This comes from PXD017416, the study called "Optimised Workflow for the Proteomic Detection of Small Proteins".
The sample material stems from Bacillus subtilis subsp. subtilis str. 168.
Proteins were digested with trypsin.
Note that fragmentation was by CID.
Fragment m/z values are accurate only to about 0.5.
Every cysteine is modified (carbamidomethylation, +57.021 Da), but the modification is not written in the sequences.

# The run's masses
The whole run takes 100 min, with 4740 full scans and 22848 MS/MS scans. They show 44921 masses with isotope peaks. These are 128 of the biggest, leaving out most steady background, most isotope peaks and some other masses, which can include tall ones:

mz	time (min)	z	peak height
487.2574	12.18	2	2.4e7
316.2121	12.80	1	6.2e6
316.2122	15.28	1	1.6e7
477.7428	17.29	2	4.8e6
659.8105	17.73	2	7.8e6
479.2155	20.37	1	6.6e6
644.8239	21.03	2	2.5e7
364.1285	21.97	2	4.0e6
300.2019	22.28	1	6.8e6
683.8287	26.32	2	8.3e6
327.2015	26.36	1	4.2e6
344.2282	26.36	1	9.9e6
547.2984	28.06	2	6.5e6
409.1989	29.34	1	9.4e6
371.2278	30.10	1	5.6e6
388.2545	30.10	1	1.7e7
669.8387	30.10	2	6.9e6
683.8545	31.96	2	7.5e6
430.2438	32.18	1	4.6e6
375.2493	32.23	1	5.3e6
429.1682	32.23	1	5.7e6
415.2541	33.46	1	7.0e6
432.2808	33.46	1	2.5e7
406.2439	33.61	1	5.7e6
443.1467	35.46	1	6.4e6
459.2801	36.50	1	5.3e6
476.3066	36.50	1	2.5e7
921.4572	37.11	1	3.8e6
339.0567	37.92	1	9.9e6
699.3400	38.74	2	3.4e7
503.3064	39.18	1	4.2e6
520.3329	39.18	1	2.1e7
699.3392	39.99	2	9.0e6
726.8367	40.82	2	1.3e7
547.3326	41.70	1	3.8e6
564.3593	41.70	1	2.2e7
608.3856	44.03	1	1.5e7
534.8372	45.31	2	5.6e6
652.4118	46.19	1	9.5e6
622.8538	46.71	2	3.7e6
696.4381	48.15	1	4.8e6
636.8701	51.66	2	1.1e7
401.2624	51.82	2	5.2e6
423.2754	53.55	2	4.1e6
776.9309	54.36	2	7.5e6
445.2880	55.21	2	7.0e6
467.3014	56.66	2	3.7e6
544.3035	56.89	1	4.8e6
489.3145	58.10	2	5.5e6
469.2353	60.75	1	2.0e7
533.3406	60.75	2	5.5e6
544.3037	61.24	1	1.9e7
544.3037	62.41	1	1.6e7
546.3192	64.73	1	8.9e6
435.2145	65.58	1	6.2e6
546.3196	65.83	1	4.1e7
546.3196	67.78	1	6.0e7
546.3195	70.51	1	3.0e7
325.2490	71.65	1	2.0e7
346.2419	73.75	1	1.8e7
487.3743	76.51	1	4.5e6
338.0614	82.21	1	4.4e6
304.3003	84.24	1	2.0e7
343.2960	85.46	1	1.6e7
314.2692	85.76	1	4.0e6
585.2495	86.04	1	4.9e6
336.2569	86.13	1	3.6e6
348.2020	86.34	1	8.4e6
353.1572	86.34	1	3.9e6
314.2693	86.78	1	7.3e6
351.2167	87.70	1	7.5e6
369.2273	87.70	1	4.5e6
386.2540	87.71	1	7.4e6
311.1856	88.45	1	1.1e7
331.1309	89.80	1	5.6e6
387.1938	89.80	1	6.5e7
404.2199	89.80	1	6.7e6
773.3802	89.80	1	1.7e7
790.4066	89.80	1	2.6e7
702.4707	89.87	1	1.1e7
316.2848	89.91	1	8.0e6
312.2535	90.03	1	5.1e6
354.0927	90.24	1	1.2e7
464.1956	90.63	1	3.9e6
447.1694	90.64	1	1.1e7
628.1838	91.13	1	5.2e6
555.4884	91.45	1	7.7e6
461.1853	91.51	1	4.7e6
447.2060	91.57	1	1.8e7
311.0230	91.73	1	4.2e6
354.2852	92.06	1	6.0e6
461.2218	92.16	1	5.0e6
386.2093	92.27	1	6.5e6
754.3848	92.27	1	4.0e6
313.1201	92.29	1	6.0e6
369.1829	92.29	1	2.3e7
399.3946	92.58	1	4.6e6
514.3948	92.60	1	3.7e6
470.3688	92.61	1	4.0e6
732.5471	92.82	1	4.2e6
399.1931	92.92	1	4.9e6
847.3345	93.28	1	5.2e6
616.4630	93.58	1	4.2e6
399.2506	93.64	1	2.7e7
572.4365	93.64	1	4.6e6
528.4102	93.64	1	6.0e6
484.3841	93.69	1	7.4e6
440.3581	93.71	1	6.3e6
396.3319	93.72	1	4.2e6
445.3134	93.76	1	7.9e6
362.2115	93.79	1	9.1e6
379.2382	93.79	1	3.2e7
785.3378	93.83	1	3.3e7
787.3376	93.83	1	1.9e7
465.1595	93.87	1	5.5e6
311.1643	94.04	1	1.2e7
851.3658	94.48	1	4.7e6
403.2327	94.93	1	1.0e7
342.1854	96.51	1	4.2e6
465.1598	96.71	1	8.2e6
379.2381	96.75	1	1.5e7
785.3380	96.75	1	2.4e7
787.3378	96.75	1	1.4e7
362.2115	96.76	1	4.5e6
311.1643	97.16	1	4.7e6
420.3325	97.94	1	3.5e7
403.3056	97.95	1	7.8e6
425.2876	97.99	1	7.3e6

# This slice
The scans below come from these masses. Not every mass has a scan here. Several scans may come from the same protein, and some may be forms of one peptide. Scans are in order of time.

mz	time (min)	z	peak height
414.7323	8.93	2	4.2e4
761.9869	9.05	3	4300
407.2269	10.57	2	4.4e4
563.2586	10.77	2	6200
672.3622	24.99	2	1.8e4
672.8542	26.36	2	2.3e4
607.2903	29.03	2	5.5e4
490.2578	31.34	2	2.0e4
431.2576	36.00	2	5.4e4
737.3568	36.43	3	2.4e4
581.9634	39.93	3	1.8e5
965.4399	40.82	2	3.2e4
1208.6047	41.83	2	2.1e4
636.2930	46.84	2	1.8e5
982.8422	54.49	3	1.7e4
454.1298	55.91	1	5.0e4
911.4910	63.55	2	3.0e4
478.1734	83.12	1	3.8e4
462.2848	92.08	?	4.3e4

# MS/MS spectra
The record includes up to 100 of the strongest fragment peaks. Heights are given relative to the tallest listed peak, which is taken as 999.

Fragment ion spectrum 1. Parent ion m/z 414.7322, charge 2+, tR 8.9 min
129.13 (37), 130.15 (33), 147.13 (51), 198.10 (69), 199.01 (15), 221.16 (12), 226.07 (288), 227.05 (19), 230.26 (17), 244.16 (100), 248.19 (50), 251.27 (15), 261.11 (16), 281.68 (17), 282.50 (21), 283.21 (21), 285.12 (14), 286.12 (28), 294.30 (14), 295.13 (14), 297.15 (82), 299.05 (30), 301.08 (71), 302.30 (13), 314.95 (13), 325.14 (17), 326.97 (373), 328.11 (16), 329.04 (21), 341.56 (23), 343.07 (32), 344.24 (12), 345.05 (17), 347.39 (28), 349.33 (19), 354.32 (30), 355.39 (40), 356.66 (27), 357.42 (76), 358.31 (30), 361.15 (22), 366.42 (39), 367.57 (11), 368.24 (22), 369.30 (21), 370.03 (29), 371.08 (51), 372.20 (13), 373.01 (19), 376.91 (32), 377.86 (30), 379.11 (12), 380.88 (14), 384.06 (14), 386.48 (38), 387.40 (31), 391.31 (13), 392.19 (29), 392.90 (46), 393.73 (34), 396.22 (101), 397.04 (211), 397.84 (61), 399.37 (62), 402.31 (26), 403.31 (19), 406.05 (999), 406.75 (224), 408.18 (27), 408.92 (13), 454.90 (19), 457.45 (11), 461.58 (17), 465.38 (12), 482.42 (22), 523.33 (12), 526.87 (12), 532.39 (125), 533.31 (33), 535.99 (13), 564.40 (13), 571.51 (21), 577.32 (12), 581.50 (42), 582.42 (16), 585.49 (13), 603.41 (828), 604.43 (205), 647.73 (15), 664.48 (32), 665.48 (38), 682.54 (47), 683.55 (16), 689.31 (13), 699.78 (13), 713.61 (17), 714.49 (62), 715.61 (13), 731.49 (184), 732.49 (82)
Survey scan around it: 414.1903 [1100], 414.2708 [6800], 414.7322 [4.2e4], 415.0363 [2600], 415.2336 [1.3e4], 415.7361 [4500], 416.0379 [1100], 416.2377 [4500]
Labelled peaks: y1-H2O 129.13; y1 147.13; a2 198.10; b2 226.07; y2 248.19; b3 297.15; y3 347.39; b4 368.24; prec-H2O++ 406.05; b5 482.42; y5 532.39; y5 13C 533.31; b6 581.50; b6 13C 582.42; y6 603.41; y6 13C 604.43; b7-H2O 664.48; b7-NH3 665.48; b7 682.54; b7 13C 683.55; y7-NH3 714.49; y7-NH3 13C 715.61; y7 731.49; y7 13C 732.49
Peptide call: PQAANVTK, probability 99%

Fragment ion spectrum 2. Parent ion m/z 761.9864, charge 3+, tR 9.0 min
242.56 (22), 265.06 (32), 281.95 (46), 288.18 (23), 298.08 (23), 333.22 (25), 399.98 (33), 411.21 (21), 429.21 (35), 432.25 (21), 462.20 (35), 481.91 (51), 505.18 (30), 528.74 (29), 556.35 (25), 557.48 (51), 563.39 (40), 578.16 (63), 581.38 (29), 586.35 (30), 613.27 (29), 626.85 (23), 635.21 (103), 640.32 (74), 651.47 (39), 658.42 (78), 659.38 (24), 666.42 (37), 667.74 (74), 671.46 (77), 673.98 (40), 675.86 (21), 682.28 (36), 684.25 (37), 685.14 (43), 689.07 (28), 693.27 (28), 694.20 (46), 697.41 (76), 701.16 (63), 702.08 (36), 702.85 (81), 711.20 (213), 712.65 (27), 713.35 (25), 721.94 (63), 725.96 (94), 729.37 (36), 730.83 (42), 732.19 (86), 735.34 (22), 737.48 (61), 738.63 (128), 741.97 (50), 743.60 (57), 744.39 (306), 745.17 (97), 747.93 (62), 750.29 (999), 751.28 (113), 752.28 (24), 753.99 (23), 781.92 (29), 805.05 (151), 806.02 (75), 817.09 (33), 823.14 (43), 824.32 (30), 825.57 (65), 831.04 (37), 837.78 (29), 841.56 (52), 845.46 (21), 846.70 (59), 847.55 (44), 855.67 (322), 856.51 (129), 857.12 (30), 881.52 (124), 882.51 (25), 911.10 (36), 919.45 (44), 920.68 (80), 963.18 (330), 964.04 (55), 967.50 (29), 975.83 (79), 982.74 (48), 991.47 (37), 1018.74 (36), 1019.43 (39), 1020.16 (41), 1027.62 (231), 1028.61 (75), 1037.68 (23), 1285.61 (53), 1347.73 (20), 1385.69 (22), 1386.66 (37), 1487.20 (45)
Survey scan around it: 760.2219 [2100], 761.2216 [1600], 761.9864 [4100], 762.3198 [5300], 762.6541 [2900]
Labelled peaks: b4-H2O 429.21; y5 563.39; y13++ 682.28; y14++ 725.96; b14++ 730.83; y7 737.48; y16++ 805.05; y17++ 855.67; y9 881.52; y9 13C 882.51; y18++ 919.45; y19++ 963.18; y20++ 1027.62
Peptide call: ETESQTASSHEDTGSSSNNTSK, probability 99%

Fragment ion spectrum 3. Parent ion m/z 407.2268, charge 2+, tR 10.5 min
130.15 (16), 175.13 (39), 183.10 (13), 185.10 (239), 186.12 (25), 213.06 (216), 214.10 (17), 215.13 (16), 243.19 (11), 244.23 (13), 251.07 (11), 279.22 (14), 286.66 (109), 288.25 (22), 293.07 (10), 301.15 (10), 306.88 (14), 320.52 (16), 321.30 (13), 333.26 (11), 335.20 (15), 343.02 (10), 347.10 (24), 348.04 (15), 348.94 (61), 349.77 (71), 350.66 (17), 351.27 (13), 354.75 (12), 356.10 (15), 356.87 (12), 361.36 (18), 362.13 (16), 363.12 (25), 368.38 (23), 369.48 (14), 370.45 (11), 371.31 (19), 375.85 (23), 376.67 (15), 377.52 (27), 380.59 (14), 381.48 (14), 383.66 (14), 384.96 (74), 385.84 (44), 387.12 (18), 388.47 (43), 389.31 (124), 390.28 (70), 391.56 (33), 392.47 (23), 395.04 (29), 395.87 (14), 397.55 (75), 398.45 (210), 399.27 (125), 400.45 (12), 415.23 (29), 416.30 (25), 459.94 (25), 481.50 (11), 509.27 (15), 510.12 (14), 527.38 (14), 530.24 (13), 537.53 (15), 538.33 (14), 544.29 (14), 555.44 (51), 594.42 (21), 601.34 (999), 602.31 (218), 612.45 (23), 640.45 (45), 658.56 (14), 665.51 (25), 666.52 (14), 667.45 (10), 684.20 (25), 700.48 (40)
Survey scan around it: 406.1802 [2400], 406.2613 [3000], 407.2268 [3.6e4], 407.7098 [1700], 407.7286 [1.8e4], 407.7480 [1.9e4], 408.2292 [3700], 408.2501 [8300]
Labelled peaks: a2 185.10; b2 213.06; prec-H2O++ 398.45; y4 415.23; y6 601.34; y6 13C 602.31; y7 700.48
Peptide call: IVGEGNPK, probability 98%

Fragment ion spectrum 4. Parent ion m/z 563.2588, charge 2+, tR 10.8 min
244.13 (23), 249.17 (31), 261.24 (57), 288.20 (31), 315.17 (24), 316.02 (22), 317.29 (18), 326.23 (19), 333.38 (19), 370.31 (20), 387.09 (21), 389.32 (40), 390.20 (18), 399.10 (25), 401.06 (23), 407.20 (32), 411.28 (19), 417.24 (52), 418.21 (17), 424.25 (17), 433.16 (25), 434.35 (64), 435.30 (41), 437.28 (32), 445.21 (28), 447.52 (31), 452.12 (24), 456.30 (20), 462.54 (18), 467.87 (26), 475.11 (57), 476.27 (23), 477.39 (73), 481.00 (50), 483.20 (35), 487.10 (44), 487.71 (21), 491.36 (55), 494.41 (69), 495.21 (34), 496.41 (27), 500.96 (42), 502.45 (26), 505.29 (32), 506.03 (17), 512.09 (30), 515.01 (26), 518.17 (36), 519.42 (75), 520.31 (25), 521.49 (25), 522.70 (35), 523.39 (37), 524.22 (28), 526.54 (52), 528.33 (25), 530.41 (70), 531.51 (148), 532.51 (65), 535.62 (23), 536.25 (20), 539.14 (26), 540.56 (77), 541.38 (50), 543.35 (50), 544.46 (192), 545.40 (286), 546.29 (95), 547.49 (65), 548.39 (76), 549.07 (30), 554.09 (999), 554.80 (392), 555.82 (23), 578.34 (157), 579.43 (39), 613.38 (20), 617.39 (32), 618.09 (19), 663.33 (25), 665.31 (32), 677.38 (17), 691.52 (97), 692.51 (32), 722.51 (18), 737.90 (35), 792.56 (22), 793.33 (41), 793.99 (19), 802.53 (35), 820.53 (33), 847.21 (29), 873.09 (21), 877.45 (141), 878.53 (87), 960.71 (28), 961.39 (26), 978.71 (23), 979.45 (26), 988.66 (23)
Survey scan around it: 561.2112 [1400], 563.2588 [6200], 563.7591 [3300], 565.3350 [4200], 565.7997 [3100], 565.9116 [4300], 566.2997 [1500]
Labelled peaks: b2 249.17; y2 261.24; b3-H2O 288.20; b4-H2O 417.24; b4-H2O 13C 418.21; y4 477.39; b5-H2O 530.41; b5 548.39; prec-H2O++ 554.09; y5 578.34; y5 13C 579.43; y6 691.52; y6 13C 692.51; y7-H2O 802.53; y7 820.53; y8 877.45; y8 13C 878.53; b9 979.45
Peptide call: M(ox)TGEITSENK, probability 99%

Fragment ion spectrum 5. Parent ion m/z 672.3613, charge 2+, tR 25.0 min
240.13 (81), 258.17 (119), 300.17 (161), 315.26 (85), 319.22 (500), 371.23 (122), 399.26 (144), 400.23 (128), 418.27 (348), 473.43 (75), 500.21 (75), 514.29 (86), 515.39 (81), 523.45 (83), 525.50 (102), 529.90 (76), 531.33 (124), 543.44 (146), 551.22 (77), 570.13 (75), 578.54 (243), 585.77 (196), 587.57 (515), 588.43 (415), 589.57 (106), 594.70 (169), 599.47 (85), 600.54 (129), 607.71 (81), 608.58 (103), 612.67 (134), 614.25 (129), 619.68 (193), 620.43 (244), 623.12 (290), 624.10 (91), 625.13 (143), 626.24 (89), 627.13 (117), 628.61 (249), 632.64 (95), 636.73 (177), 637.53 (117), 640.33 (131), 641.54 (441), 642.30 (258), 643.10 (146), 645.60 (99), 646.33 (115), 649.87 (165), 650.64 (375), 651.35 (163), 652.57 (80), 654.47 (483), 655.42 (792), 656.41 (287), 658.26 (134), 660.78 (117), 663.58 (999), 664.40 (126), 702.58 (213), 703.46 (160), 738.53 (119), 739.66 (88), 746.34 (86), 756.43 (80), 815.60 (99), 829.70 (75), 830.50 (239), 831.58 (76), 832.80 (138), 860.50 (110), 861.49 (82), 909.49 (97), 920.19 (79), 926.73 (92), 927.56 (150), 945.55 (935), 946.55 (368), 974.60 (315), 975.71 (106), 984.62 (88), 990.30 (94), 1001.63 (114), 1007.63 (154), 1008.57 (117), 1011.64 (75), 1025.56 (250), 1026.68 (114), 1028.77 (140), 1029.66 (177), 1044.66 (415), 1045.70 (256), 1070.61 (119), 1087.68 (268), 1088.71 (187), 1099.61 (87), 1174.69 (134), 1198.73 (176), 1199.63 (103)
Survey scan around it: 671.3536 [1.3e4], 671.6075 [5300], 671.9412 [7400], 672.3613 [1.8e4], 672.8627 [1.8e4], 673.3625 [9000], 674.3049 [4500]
Labelled peaks: b3 300.17; y3 319.22; a4 371.23; b4 399.26; y4 418.27; y9++ 473.43; b5 514.29; y5 531.33; y11++ 587.57; y6 588.43; y6 13C 589.57; prec-H2O++ 663.58; y7 702.58; b7 756.43; y8 830.50; y8 13C 831.58; b9-NH3 909.49; y9-H2O 927.56; y9 945.55; y9 13C 946.55; b10 1025.56; b10 13C 1026.68; y10 1044.66; y10 13C 1045.70
Peptide call: VAEVDQNGLVTAK, probability 99%

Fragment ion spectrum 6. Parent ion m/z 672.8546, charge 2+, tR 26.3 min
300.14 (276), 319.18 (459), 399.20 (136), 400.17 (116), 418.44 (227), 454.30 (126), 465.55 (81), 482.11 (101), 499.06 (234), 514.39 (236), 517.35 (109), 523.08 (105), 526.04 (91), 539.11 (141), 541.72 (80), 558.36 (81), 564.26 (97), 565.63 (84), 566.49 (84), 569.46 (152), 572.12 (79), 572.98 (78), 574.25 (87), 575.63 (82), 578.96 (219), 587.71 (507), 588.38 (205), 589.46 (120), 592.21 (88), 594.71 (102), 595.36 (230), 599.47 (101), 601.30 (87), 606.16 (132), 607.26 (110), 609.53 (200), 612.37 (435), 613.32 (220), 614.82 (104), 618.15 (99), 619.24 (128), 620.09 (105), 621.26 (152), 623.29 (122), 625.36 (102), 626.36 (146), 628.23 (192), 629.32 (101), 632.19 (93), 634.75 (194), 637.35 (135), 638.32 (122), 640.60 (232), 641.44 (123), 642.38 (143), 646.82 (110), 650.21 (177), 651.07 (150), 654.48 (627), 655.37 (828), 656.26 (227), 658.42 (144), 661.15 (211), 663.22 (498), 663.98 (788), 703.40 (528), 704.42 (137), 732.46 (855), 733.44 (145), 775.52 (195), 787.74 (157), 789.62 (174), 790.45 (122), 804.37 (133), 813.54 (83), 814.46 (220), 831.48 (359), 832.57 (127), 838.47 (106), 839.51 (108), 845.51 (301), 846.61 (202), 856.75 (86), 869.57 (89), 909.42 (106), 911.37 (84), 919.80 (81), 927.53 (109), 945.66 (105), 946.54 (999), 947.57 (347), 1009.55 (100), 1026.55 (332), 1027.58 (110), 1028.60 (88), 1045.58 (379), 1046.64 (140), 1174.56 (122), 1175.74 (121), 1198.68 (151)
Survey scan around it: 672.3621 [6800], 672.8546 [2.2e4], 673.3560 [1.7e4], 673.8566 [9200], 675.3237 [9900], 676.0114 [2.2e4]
Relative to scan 5, the neutral mass is about 0.99 Da heavier. The peaks in common include scan 5's b3, b4, y3, y4, y6 and y11++.
Labelled peaks: b3 300.14; y3 319.18; b4 399.20; y4 418.44; y11++ 587.71; y6 588.38; b6-NH3 625.36; b6 642.38; prec-H2O++ 663.98; y7 703.40; y7 13C 704.42; b8 or y8-NH3 814.46; y8 831.48; y8 13C 832.57; b9-H2O 909.42; b9 927.53; y9 946.54; y9 13C 947.57; b10-NH3 1009.55; b10 1026.55; y10 1045.58; y10 13C 1046.64; y11 1174.56; b12 1198.68
Peptide call: VAEVDQN(deam)GLVTAK, probability 90%

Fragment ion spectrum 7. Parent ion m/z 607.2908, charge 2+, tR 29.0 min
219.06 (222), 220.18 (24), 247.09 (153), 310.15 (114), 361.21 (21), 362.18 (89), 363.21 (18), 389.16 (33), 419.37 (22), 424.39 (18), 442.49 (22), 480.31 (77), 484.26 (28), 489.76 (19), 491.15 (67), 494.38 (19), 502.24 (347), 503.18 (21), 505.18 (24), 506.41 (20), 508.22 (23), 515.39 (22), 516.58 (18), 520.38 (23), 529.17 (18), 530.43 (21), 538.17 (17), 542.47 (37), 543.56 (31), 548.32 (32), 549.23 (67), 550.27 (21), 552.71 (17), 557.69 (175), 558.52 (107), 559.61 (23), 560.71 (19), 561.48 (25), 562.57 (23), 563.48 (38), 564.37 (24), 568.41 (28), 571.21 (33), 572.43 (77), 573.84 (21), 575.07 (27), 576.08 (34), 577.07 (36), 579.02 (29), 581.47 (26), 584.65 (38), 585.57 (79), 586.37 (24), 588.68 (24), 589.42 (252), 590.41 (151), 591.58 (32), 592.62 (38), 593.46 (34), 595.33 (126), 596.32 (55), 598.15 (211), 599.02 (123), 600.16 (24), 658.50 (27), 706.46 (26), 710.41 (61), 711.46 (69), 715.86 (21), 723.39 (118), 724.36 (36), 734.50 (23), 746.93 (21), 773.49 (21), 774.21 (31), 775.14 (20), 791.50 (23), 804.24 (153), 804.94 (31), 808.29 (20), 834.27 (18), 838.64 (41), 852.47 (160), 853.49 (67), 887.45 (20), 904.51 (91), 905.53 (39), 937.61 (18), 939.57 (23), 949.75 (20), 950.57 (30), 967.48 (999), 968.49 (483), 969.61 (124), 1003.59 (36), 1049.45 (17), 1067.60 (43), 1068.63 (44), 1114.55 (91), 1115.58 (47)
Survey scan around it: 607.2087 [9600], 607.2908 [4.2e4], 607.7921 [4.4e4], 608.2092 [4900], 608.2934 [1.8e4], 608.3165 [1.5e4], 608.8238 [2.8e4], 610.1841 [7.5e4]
Labelled peaks: a2 219.06; b2 247.09; y2 310.15; b3 362.18; b3 13C 363.21; y4 480.31; b4 491.15; y9++ 557.69; y5 595.33; y5 13C 596.32; prec-H2O++ 598.15; y6 723.39; y6 13C 724.36; y7 852.47; y7 13C 853.49; b8-NH3 887.45; b8 904.51; b8 13C 905.53; y8 967.48; y8 13C 968.49; b9-H2O 1049.45; b9 1067.60; y9 1114.55; y9 13C 1115.58
Peptide call: VFDEQDGIYK, probability 99%

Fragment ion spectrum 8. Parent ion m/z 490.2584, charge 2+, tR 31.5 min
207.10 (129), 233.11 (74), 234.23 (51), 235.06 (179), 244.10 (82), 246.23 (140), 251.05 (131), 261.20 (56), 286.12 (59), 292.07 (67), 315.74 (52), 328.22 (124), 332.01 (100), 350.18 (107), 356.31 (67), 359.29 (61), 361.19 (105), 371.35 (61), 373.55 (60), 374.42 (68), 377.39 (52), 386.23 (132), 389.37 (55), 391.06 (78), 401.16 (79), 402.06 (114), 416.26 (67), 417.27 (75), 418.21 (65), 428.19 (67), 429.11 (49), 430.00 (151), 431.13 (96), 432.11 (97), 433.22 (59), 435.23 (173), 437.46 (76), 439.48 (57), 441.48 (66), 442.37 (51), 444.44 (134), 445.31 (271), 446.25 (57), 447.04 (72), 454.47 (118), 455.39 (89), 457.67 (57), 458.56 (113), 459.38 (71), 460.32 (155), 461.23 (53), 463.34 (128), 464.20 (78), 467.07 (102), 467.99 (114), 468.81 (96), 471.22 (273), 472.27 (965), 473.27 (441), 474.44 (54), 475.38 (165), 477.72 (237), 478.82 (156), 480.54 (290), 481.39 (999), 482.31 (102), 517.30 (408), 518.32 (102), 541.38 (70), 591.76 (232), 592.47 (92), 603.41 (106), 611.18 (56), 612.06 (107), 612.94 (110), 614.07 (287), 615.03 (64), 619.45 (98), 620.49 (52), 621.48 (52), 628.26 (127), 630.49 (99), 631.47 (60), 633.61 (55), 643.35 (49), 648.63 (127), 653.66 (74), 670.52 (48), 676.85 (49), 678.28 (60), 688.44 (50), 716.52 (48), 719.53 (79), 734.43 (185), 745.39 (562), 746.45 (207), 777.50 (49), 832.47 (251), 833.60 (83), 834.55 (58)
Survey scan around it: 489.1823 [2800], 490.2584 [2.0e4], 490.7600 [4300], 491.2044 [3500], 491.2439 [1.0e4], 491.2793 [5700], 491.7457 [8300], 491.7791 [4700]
Labelled peaks: a2 207.10; b2 235.06; y2 246.23; b3 350.18; y3 361.19; b4-H2O 445.31; b4-H2O 13C 446.25; y4 460.32; y4 13C 461.23; b4 463.34; prec-H2O++ 481.39; y5 517.30; y5 13C 518.32; y6 630.49; b7 734.43; y7 745.39; y7 13C 746.45; y8 832.47; y8 13C 833.60
Peptide call: FSDLGVDVK, probability 99%

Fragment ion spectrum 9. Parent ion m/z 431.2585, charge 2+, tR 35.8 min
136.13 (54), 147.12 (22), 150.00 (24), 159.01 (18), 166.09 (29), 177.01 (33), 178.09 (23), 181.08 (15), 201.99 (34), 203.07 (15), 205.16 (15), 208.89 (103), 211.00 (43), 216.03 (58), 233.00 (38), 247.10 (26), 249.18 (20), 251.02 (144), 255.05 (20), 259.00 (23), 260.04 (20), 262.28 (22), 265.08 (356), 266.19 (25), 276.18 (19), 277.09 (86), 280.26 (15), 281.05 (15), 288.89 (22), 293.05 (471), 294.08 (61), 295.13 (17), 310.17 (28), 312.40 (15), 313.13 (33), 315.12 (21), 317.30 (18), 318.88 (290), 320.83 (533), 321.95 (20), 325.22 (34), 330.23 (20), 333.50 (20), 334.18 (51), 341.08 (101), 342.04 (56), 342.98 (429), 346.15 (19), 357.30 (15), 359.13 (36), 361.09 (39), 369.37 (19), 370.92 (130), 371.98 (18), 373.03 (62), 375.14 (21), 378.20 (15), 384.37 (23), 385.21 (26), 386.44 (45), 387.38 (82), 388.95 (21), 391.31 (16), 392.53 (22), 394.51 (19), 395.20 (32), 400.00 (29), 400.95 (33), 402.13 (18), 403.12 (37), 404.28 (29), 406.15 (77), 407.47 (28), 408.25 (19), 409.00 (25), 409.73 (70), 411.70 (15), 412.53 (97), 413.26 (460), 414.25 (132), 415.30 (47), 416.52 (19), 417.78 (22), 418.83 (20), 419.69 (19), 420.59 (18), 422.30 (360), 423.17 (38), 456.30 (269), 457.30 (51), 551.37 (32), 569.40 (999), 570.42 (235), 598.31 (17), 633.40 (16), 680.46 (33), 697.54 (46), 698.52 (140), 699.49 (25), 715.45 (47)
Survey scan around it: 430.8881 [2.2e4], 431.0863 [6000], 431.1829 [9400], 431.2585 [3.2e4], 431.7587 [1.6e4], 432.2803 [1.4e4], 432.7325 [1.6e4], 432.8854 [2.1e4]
Labelled peaks: y1 147.12; a2 265.08; b2 293.05; b3 406.15; prec-H2O++ 422.30; y4 456.30; y4 13C 457.30; y5 569.40; y5 13C 570.42; y6-H2O 680.46; y6 698.52; y6 13C 699.49; b6 715.45
Peptide call: YEIPLVK, probability 95%

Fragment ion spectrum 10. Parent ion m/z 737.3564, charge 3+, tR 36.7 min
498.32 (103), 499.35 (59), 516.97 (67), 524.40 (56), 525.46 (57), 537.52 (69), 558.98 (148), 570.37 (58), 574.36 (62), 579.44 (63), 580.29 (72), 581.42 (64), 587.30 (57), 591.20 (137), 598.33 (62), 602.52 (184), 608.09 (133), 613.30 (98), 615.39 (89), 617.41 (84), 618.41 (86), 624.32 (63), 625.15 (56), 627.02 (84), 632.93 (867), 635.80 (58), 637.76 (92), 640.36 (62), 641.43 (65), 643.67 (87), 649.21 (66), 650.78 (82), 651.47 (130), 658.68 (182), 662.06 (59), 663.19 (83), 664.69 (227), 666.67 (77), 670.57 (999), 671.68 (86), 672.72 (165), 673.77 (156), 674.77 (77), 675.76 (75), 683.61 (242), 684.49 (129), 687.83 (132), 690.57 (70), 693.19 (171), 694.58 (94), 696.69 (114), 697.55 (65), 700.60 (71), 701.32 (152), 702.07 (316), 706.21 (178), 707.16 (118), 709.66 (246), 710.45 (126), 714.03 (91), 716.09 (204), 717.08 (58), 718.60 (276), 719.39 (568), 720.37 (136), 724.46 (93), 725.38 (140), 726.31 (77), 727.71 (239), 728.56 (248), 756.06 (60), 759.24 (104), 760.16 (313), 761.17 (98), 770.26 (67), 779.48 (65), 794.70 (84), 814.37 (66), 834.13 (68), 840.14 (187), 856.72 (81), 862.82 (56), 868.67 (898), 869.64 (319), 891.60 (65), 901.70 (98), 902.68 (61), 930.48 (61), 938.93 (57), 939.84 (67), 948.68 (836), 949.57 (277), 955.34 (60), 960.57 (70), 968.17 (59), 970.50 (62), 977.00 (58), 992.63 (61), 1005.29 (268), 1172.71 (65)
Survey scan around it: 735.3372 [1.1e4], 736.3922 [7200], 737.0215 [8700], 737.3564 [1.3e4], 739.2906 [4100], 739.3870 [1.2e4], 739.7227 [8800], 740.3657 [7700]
Labelled peaks: y9++ 558.98; y10++ 602.52; y5 617.41; y16+++ 632.93; y17+++ 670.57; y12++ 709.66; y13++ 760.16; y14++ 840.14; y15++ 868.67; y16++ 948.68; y8 960.57; y17++ 1005.29
Peptide call: EAICGCTTLSRDEVVEEIK selected as M+1, probability 99%

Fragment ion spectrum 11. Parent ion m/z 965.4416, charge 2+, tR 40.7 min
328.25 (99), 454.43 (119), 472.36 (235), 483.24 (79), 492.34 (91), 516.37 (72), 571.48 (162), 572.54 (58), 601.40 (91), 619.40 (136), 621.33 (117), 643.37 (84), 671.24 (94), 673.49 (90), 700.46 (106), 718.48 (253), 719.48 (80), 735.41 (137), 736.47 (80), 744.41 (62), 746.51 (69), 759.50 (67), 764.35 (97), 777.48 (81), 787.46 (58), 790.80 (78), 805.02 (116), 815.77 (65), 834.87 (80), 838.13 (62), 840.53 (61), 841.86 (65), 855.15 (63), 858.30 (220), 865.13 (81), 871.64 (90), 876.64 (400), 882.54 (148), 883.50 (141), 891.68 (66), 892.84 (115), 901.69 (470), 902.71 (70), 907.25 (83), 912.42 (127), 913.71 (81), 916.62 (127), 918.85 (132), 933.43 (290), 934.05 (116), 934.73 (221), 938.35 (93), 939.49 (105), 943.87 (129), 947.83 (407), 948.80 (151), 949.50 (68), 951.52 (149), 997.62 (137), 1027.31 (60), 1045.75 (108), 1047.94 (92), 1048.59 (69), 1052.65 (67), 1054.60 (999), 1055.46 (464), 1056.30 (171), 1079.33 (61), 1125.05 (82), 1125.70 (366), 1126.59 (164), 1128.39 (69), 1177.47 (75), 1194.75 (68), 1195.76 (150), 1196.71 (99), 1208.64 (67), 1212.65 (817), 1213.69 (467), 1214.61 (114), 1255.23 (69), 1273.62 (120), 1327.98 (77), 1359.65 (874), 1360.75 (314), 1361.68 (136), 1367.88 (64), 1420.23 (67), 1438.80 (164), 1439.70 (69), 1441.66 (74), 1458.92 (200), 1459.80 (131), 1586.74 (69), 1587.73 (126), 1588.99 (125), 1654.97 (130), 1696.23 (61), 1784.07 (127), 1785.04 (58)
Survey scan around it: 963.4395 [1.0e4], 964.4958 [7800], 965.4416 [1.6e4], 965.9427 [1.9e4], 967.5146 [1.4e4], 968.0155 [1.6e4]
Labelled peaks: b5-H2O 454.43; b5 472.36; y4 492.34; b6 571.48; b6 13C 572.54; y5 621.33; b7-H2O 700.46; b7 718.48; b7 13C 719.48; y6 735.41; y6 13C 736.47; a8 777.48; b8-H2O 787.46; b9 876.64; y7 882.54; y8 997.62; b11 1048.59; y9 1054.60; y9 13C 1055.46; y10 1125.70; y10 13C 1126.59; y11-H2O 1194.75; b12 1195.76; b12 13C 1196.71; y11 1212.65; y11 13C 1213.69; y12 1359.65; y12 13C 1360.75; b14 1438.80; b14 13C 1439.70; y13-NH3 1441.66; y13 1458.92; y13 13C 1459.80; y14 1587.73; b16 1654.97
Peptide call: VSGVEVFSAGDFNESEEK, probability 99%

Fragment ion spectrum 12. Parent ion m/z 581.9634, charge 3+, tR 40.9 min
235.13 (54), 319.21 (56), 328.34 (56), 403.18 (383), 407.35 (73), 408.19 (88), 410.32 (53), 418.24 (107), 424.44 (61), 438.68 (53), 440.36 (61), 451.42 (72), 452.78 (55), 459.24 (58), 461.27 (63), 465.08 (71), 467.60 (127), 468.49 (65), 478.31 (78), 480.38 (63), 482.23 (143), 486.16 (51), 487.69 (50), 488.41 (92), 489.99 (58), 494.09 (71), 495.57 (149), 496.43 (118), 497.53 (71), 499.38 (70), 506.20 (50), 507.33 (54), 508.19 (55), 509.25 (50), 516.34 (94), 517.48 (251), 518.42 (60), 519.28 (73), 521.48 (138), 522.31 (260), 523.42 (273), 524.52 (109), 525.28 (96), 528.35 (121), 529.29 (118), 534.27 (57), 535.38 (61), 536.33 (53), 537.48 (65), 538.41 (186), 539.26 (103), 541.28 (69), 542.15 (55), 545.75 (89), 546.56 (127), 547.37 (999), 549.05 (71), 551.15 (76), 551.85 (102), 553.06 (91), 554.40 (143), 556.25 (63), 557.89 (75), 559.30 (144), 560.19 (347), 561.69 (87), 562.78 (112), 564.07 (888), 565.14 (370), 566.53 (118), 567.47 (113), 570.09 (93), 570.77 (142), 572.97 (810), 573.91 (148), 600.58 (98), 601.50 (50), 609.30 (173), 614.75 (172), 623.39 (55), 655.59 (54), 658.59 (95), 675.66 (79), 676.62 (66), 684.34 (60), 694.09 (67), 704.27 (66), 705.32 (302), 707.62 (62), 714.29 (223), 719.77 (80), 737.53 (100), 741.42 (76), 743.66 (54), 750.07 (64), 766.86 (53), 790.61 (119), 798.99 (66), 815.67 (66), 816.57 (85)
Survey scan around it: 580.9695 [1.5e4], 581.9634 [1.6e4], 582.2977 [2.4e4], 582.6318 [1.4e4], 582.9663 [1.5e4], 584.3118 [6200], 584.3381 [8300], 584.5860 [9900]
Labelled peaks: none
Peptide call: unidentified

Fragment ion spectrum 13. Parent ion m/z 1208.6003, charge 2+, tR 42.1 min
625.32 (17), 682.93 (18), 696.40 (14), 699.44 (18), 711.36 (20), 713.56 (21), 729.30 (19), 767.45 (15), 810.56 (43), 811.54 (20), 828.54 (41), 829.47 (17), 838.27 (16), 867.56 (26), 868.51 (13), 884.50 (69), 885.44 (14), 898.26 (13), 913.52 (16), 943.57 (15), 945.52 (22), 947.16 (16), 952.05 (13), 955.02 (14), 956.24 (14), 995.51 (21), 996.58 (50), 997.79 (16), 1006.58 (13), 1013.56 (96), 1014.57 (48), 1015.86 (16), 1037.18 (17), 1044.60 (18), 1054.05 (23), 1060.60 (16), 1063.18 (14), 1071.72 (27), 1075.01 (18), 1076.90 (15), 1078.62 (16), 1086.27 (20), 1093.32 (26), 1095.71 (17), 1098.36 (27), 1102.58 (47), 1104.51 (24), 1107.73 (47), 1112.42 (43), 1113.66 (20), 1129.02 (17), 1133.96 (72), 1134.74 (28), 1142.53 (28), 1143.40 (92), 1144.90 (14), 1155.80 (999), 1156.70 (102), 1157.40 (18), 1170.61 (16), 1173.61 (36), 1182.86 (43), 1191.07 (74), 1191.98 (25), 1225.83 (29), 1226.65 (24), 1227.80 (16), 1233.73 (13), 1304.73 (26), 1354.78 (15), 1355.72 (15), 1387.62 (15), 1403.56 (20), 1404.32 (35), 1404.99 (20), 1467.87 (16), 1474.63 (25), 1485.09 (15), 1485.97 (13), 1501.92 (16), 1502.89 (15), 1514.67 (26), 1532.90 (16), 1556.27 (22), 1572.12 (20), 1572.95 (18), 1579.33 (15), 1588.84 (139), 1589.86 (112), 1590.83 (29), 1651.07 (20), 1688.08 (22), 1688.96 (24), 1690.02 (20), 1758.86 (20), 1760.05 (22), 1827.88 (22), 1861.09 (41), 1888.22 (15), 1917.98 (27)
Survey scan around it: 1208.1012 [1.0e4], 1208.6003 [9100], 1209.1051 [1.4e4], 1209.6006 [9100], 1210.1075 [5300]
Labelled peaks: b7-H2O 711.36; y7 713.56; b8 828.54; b8 13C 829.47; y9-NH3 867.56; y9-NH3 13C 868.51; y9 884.50; y9 13C 885.44; y10-H2O 995.51; y10-NH3 996.58; y10 1013.56; y10 13C 1014.57; b11-H2O 1173.61; y12 1225.83; y12 13C 1226.65; b12 1304.73; y15 1588.84; b15 1589.86; b15 13C 1590.83
Peptide call: TLEEGQAVSFEIVEGNRGPQAAN, probability 90%

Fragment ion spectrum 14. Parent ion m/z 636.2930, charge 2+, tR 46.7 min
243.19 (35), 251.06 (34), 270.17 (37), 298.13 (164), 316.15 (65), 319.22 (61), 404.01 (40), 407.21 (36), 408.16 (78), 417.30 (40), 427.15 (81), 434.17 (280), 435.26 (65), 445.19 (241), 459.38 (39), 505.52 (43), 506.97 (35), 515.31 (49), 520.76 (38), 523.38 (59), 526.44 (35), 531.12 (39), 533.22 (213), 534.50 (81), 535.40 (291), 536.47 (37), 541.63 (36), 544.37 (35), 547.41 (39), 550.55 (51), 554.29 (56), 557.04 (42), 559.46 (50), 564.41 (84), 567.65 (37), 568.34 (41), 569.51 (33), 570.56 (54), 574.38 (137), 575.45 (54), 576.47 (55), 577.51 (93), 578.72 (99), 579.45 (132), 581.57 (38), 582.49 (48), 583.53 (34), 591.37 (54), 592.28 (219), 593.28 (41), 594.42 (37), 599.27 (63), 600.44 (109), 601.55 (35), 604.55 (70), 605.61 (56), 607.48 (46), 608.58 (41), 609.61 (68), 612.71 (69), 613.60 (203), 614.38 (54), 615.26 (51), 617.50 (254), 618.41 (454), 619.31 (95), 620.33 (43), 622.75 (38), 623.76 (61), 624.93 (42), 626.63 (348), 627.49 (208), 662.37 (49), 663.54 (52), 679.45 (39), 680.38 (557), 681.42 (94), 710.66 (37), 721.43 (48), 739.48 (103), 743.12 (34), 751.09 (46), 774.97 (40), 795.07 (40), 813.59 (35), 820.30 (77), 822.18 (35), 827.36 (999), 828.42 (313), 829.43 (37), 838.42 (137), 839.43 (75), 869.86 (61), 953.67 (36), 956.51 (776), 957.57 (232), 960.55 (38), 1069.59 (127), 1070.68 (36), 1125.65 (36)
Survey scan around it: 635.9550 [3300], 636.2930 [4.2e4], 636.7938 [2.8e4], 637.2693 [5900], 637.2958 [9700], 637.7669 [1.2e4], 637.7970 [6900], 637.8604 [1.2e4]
Labelled peaks: b3-H2O 298.13; b3 316.15; y3 319.22; b4-H2O 427.15; y4 434.17; y4 13C 435.26; b4 445.19; y5-H2O 515.31; y5 533.22; y9++ 535.40; y10++ 578.72; b5 592.28; b5 13C 593.28; y6-H2O 662.37; y6 680.38; y6 13C 681.42; b6-H2O 721.43; b6 739.48; y7 827.36; y7 13C 828.42; b7 838.42; b7 13C 839.43; y8 956.51; y8 13C 957.57; y9 1069.59; y9 13C 1070.68
Peptide call: DSIEFFVDGDK, probability 99%

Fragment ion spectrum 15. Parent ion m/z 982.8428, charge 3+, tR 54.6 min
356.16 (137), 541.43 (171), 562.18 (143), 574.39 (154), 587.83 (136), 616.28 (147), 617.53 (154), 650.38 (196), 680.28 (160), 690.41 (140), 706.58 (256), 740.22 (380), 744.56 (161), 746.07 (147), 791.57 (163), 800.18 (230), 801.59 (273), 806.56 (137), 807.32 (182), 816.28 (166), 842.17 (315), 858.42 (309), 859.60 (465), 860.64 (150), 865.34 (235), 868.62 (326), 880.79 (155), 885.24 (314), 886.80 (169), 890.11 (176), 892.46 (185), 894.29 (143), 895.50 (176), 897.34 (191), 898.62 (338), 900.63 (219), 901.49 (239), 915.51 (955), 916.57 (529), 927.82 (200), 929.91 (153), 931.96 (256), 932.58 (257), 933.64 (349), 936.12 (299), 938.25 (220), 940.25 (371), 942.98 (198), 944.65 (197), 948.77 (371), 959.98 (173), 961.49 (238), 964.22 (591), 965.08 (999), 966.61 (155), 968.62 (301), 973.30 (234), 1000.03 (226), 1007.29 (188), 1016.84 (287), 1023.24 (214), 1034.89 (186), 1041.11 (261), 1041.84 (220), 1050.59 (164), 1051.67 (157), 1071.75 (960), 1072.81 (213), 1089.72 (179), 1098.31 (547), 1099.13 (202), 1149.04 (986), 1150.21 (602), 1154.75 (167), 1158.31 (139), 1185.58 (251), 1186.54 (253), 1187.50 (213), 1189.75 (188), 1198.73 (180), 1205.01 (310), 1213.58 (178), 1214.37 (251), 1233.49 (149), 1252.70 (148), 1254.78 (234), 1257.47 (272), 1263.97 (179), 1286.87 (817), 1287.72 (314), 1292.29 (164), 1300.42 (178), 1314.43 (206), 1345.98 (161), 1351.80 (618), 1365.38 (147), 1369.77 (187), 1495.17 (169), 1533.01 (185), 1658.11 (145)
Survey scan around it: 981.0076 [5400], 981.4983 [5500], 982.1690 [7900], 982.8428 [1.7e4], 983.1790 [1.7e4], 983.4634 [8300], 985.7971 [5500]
Labelled peaks: b3-H2O 356.16; b5 650.38; y15++ 706.58; y7 744.56; y8 801.59; y17++ 806.56; y18++ 842.17; y9 858.42; b7 865.34; y19++ 898.62; y10 915.51; y10 13C 916.57; b17++ 938.25; b8-NH3 961.49; b18++ 966.61; y22++ 1041.11; y12 1071.75; y12 13C 1072.81; y23++ 1098.31; y24++ 1149.04; y26++ 1286.87
Peptide call: MLEFETNIDGLASIKVIGVGGGGNNAVNR selected as M+1, probability 60%; else MLEFETN(deam)IDGLASIKVIGVGGGGNNAVNR, probability 15%; else something else, probability 25%

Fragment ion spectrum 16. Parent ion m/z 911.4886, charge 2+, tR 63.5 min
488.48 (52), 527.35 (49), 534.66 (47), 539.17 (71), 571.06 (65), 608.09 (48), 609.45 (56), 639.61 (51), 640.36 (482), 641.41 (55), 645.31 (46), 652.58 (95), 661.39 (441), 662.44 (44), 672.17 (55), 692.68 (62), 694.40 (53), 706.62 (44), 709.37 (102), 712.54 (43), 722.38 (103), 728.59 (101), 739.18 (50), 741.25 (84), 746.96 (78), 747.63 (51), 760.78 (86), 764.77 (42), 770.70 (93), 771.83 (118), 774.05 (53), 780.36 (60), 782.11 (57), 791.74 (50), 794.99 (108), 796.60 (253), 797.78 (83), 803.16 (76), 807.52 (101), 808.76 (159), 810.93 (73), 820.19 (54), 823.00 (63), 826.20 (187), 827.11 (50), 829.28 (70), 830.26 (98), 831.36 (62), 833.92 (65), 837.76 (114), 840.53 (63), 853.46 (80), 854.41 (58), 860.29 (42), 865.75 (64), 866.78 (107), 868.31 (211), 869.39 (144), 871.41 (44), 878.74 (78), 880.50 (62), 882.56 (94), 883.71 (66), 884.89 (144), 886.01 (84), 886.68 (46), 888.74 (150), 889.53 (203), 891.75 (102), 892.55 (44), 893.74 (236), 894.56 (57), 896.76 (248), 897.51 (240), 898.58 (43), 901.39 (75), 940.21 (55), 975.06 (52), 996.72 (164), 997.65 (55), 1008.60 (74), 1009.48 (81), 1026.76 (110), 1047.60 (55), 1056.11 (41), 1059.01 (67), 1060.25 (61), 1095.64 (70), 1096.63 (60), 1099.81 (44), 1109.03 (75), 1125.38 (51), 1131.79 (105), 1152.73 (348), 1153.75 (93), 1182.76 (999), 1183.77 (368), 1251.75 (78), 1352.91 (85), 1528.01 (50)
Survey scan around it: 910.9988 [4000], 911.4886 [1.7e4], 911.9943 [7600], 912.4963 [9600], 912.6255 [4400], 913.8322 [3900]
Labelled peaks: y5 640.36; y5 13C 641.41; b7-H2O 652.58; b8-H2O 709.37; y6 796.60; y6 13C 797.78; y7-NH3 880.50; y7 897.51; y7 13C 898.58; y8 996.72; y8 13C 997.65; b11-H2O 1008.60; b11 1026.76; y9 1095.64; y9 13C 1096.63; y10 1152.73; y10 13C 1153.75; b12 1182.76; b12 13C 1183.77; y12 1352.91; b15 1528.01
Peptide call: DLGALTVGVVTRPFTFE, probability 99%

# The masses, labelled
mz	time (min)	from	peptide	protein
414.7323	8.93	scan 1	PQAANVTK	cspB
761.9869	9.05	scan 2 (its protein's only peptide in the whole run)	ETESQTASSHEDTGSSSNNTSK	yttA (rests on one peptide)
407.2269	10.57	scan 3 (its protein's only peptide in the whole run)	IVGEGNPK	yuzD (rests on one peptide)
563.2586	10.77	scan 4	M(ox)TGEITSENK	abh
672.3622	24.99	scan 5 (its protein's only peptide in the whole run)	VAEVDQNGLVTAK	yjdB (rests on one peptide)
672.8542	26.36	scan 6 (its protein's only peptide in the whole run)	VAEVDQN(deam)GLVTAK	yjdB (rests on one peptide)
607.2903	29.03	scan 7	VFDEQDGIYK	nasD
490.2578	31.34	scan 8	FSDLGVDVK	yqjE
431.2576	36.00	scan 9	YEIPLVK	nasD
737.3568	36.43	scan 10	EAICGCTTLSRDEVVEEIK selected as M+1	nasD
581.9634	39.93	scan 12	no label	-
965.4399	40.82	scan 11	VSGVEVFSAGDFNESEEK	nasD
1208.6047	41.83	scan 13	TLEEGQAVSFEIVEGNRGPQAAN	cspB
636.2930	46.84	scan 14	DSIEFFVDGDK	abh
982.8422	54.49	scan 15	MLEFETNIDGLASIKVIGVGGGGNNAVNR selected as M+1 (uncertain)	ftsZ, if the peptide is right
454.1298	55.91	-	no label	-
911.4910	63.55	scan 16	DLGALTVGVVTRPFTFE	ftsZ
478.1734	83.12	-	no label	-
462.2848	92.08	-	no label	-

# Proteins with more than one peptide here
- Scans 1 and 13: 2 peptides of Cold shock protein CspB (cspB, P32081). These scans cover residues 40-65 of its 67 residues.
- Scans 4 and 14: 2 peptides of Putative transition state regulator Abh (abh, P39758). These scans cover residues 32-42 and 56-65 of its 92 residues.
- Scans 7, 9, 10 and 11: 4 peptides of Nitrite reductase [NAD(P)H] (nasD, P42435). These scans cover residues 322-339, 344-353, 479-497 and 587-593 of its 805 residues.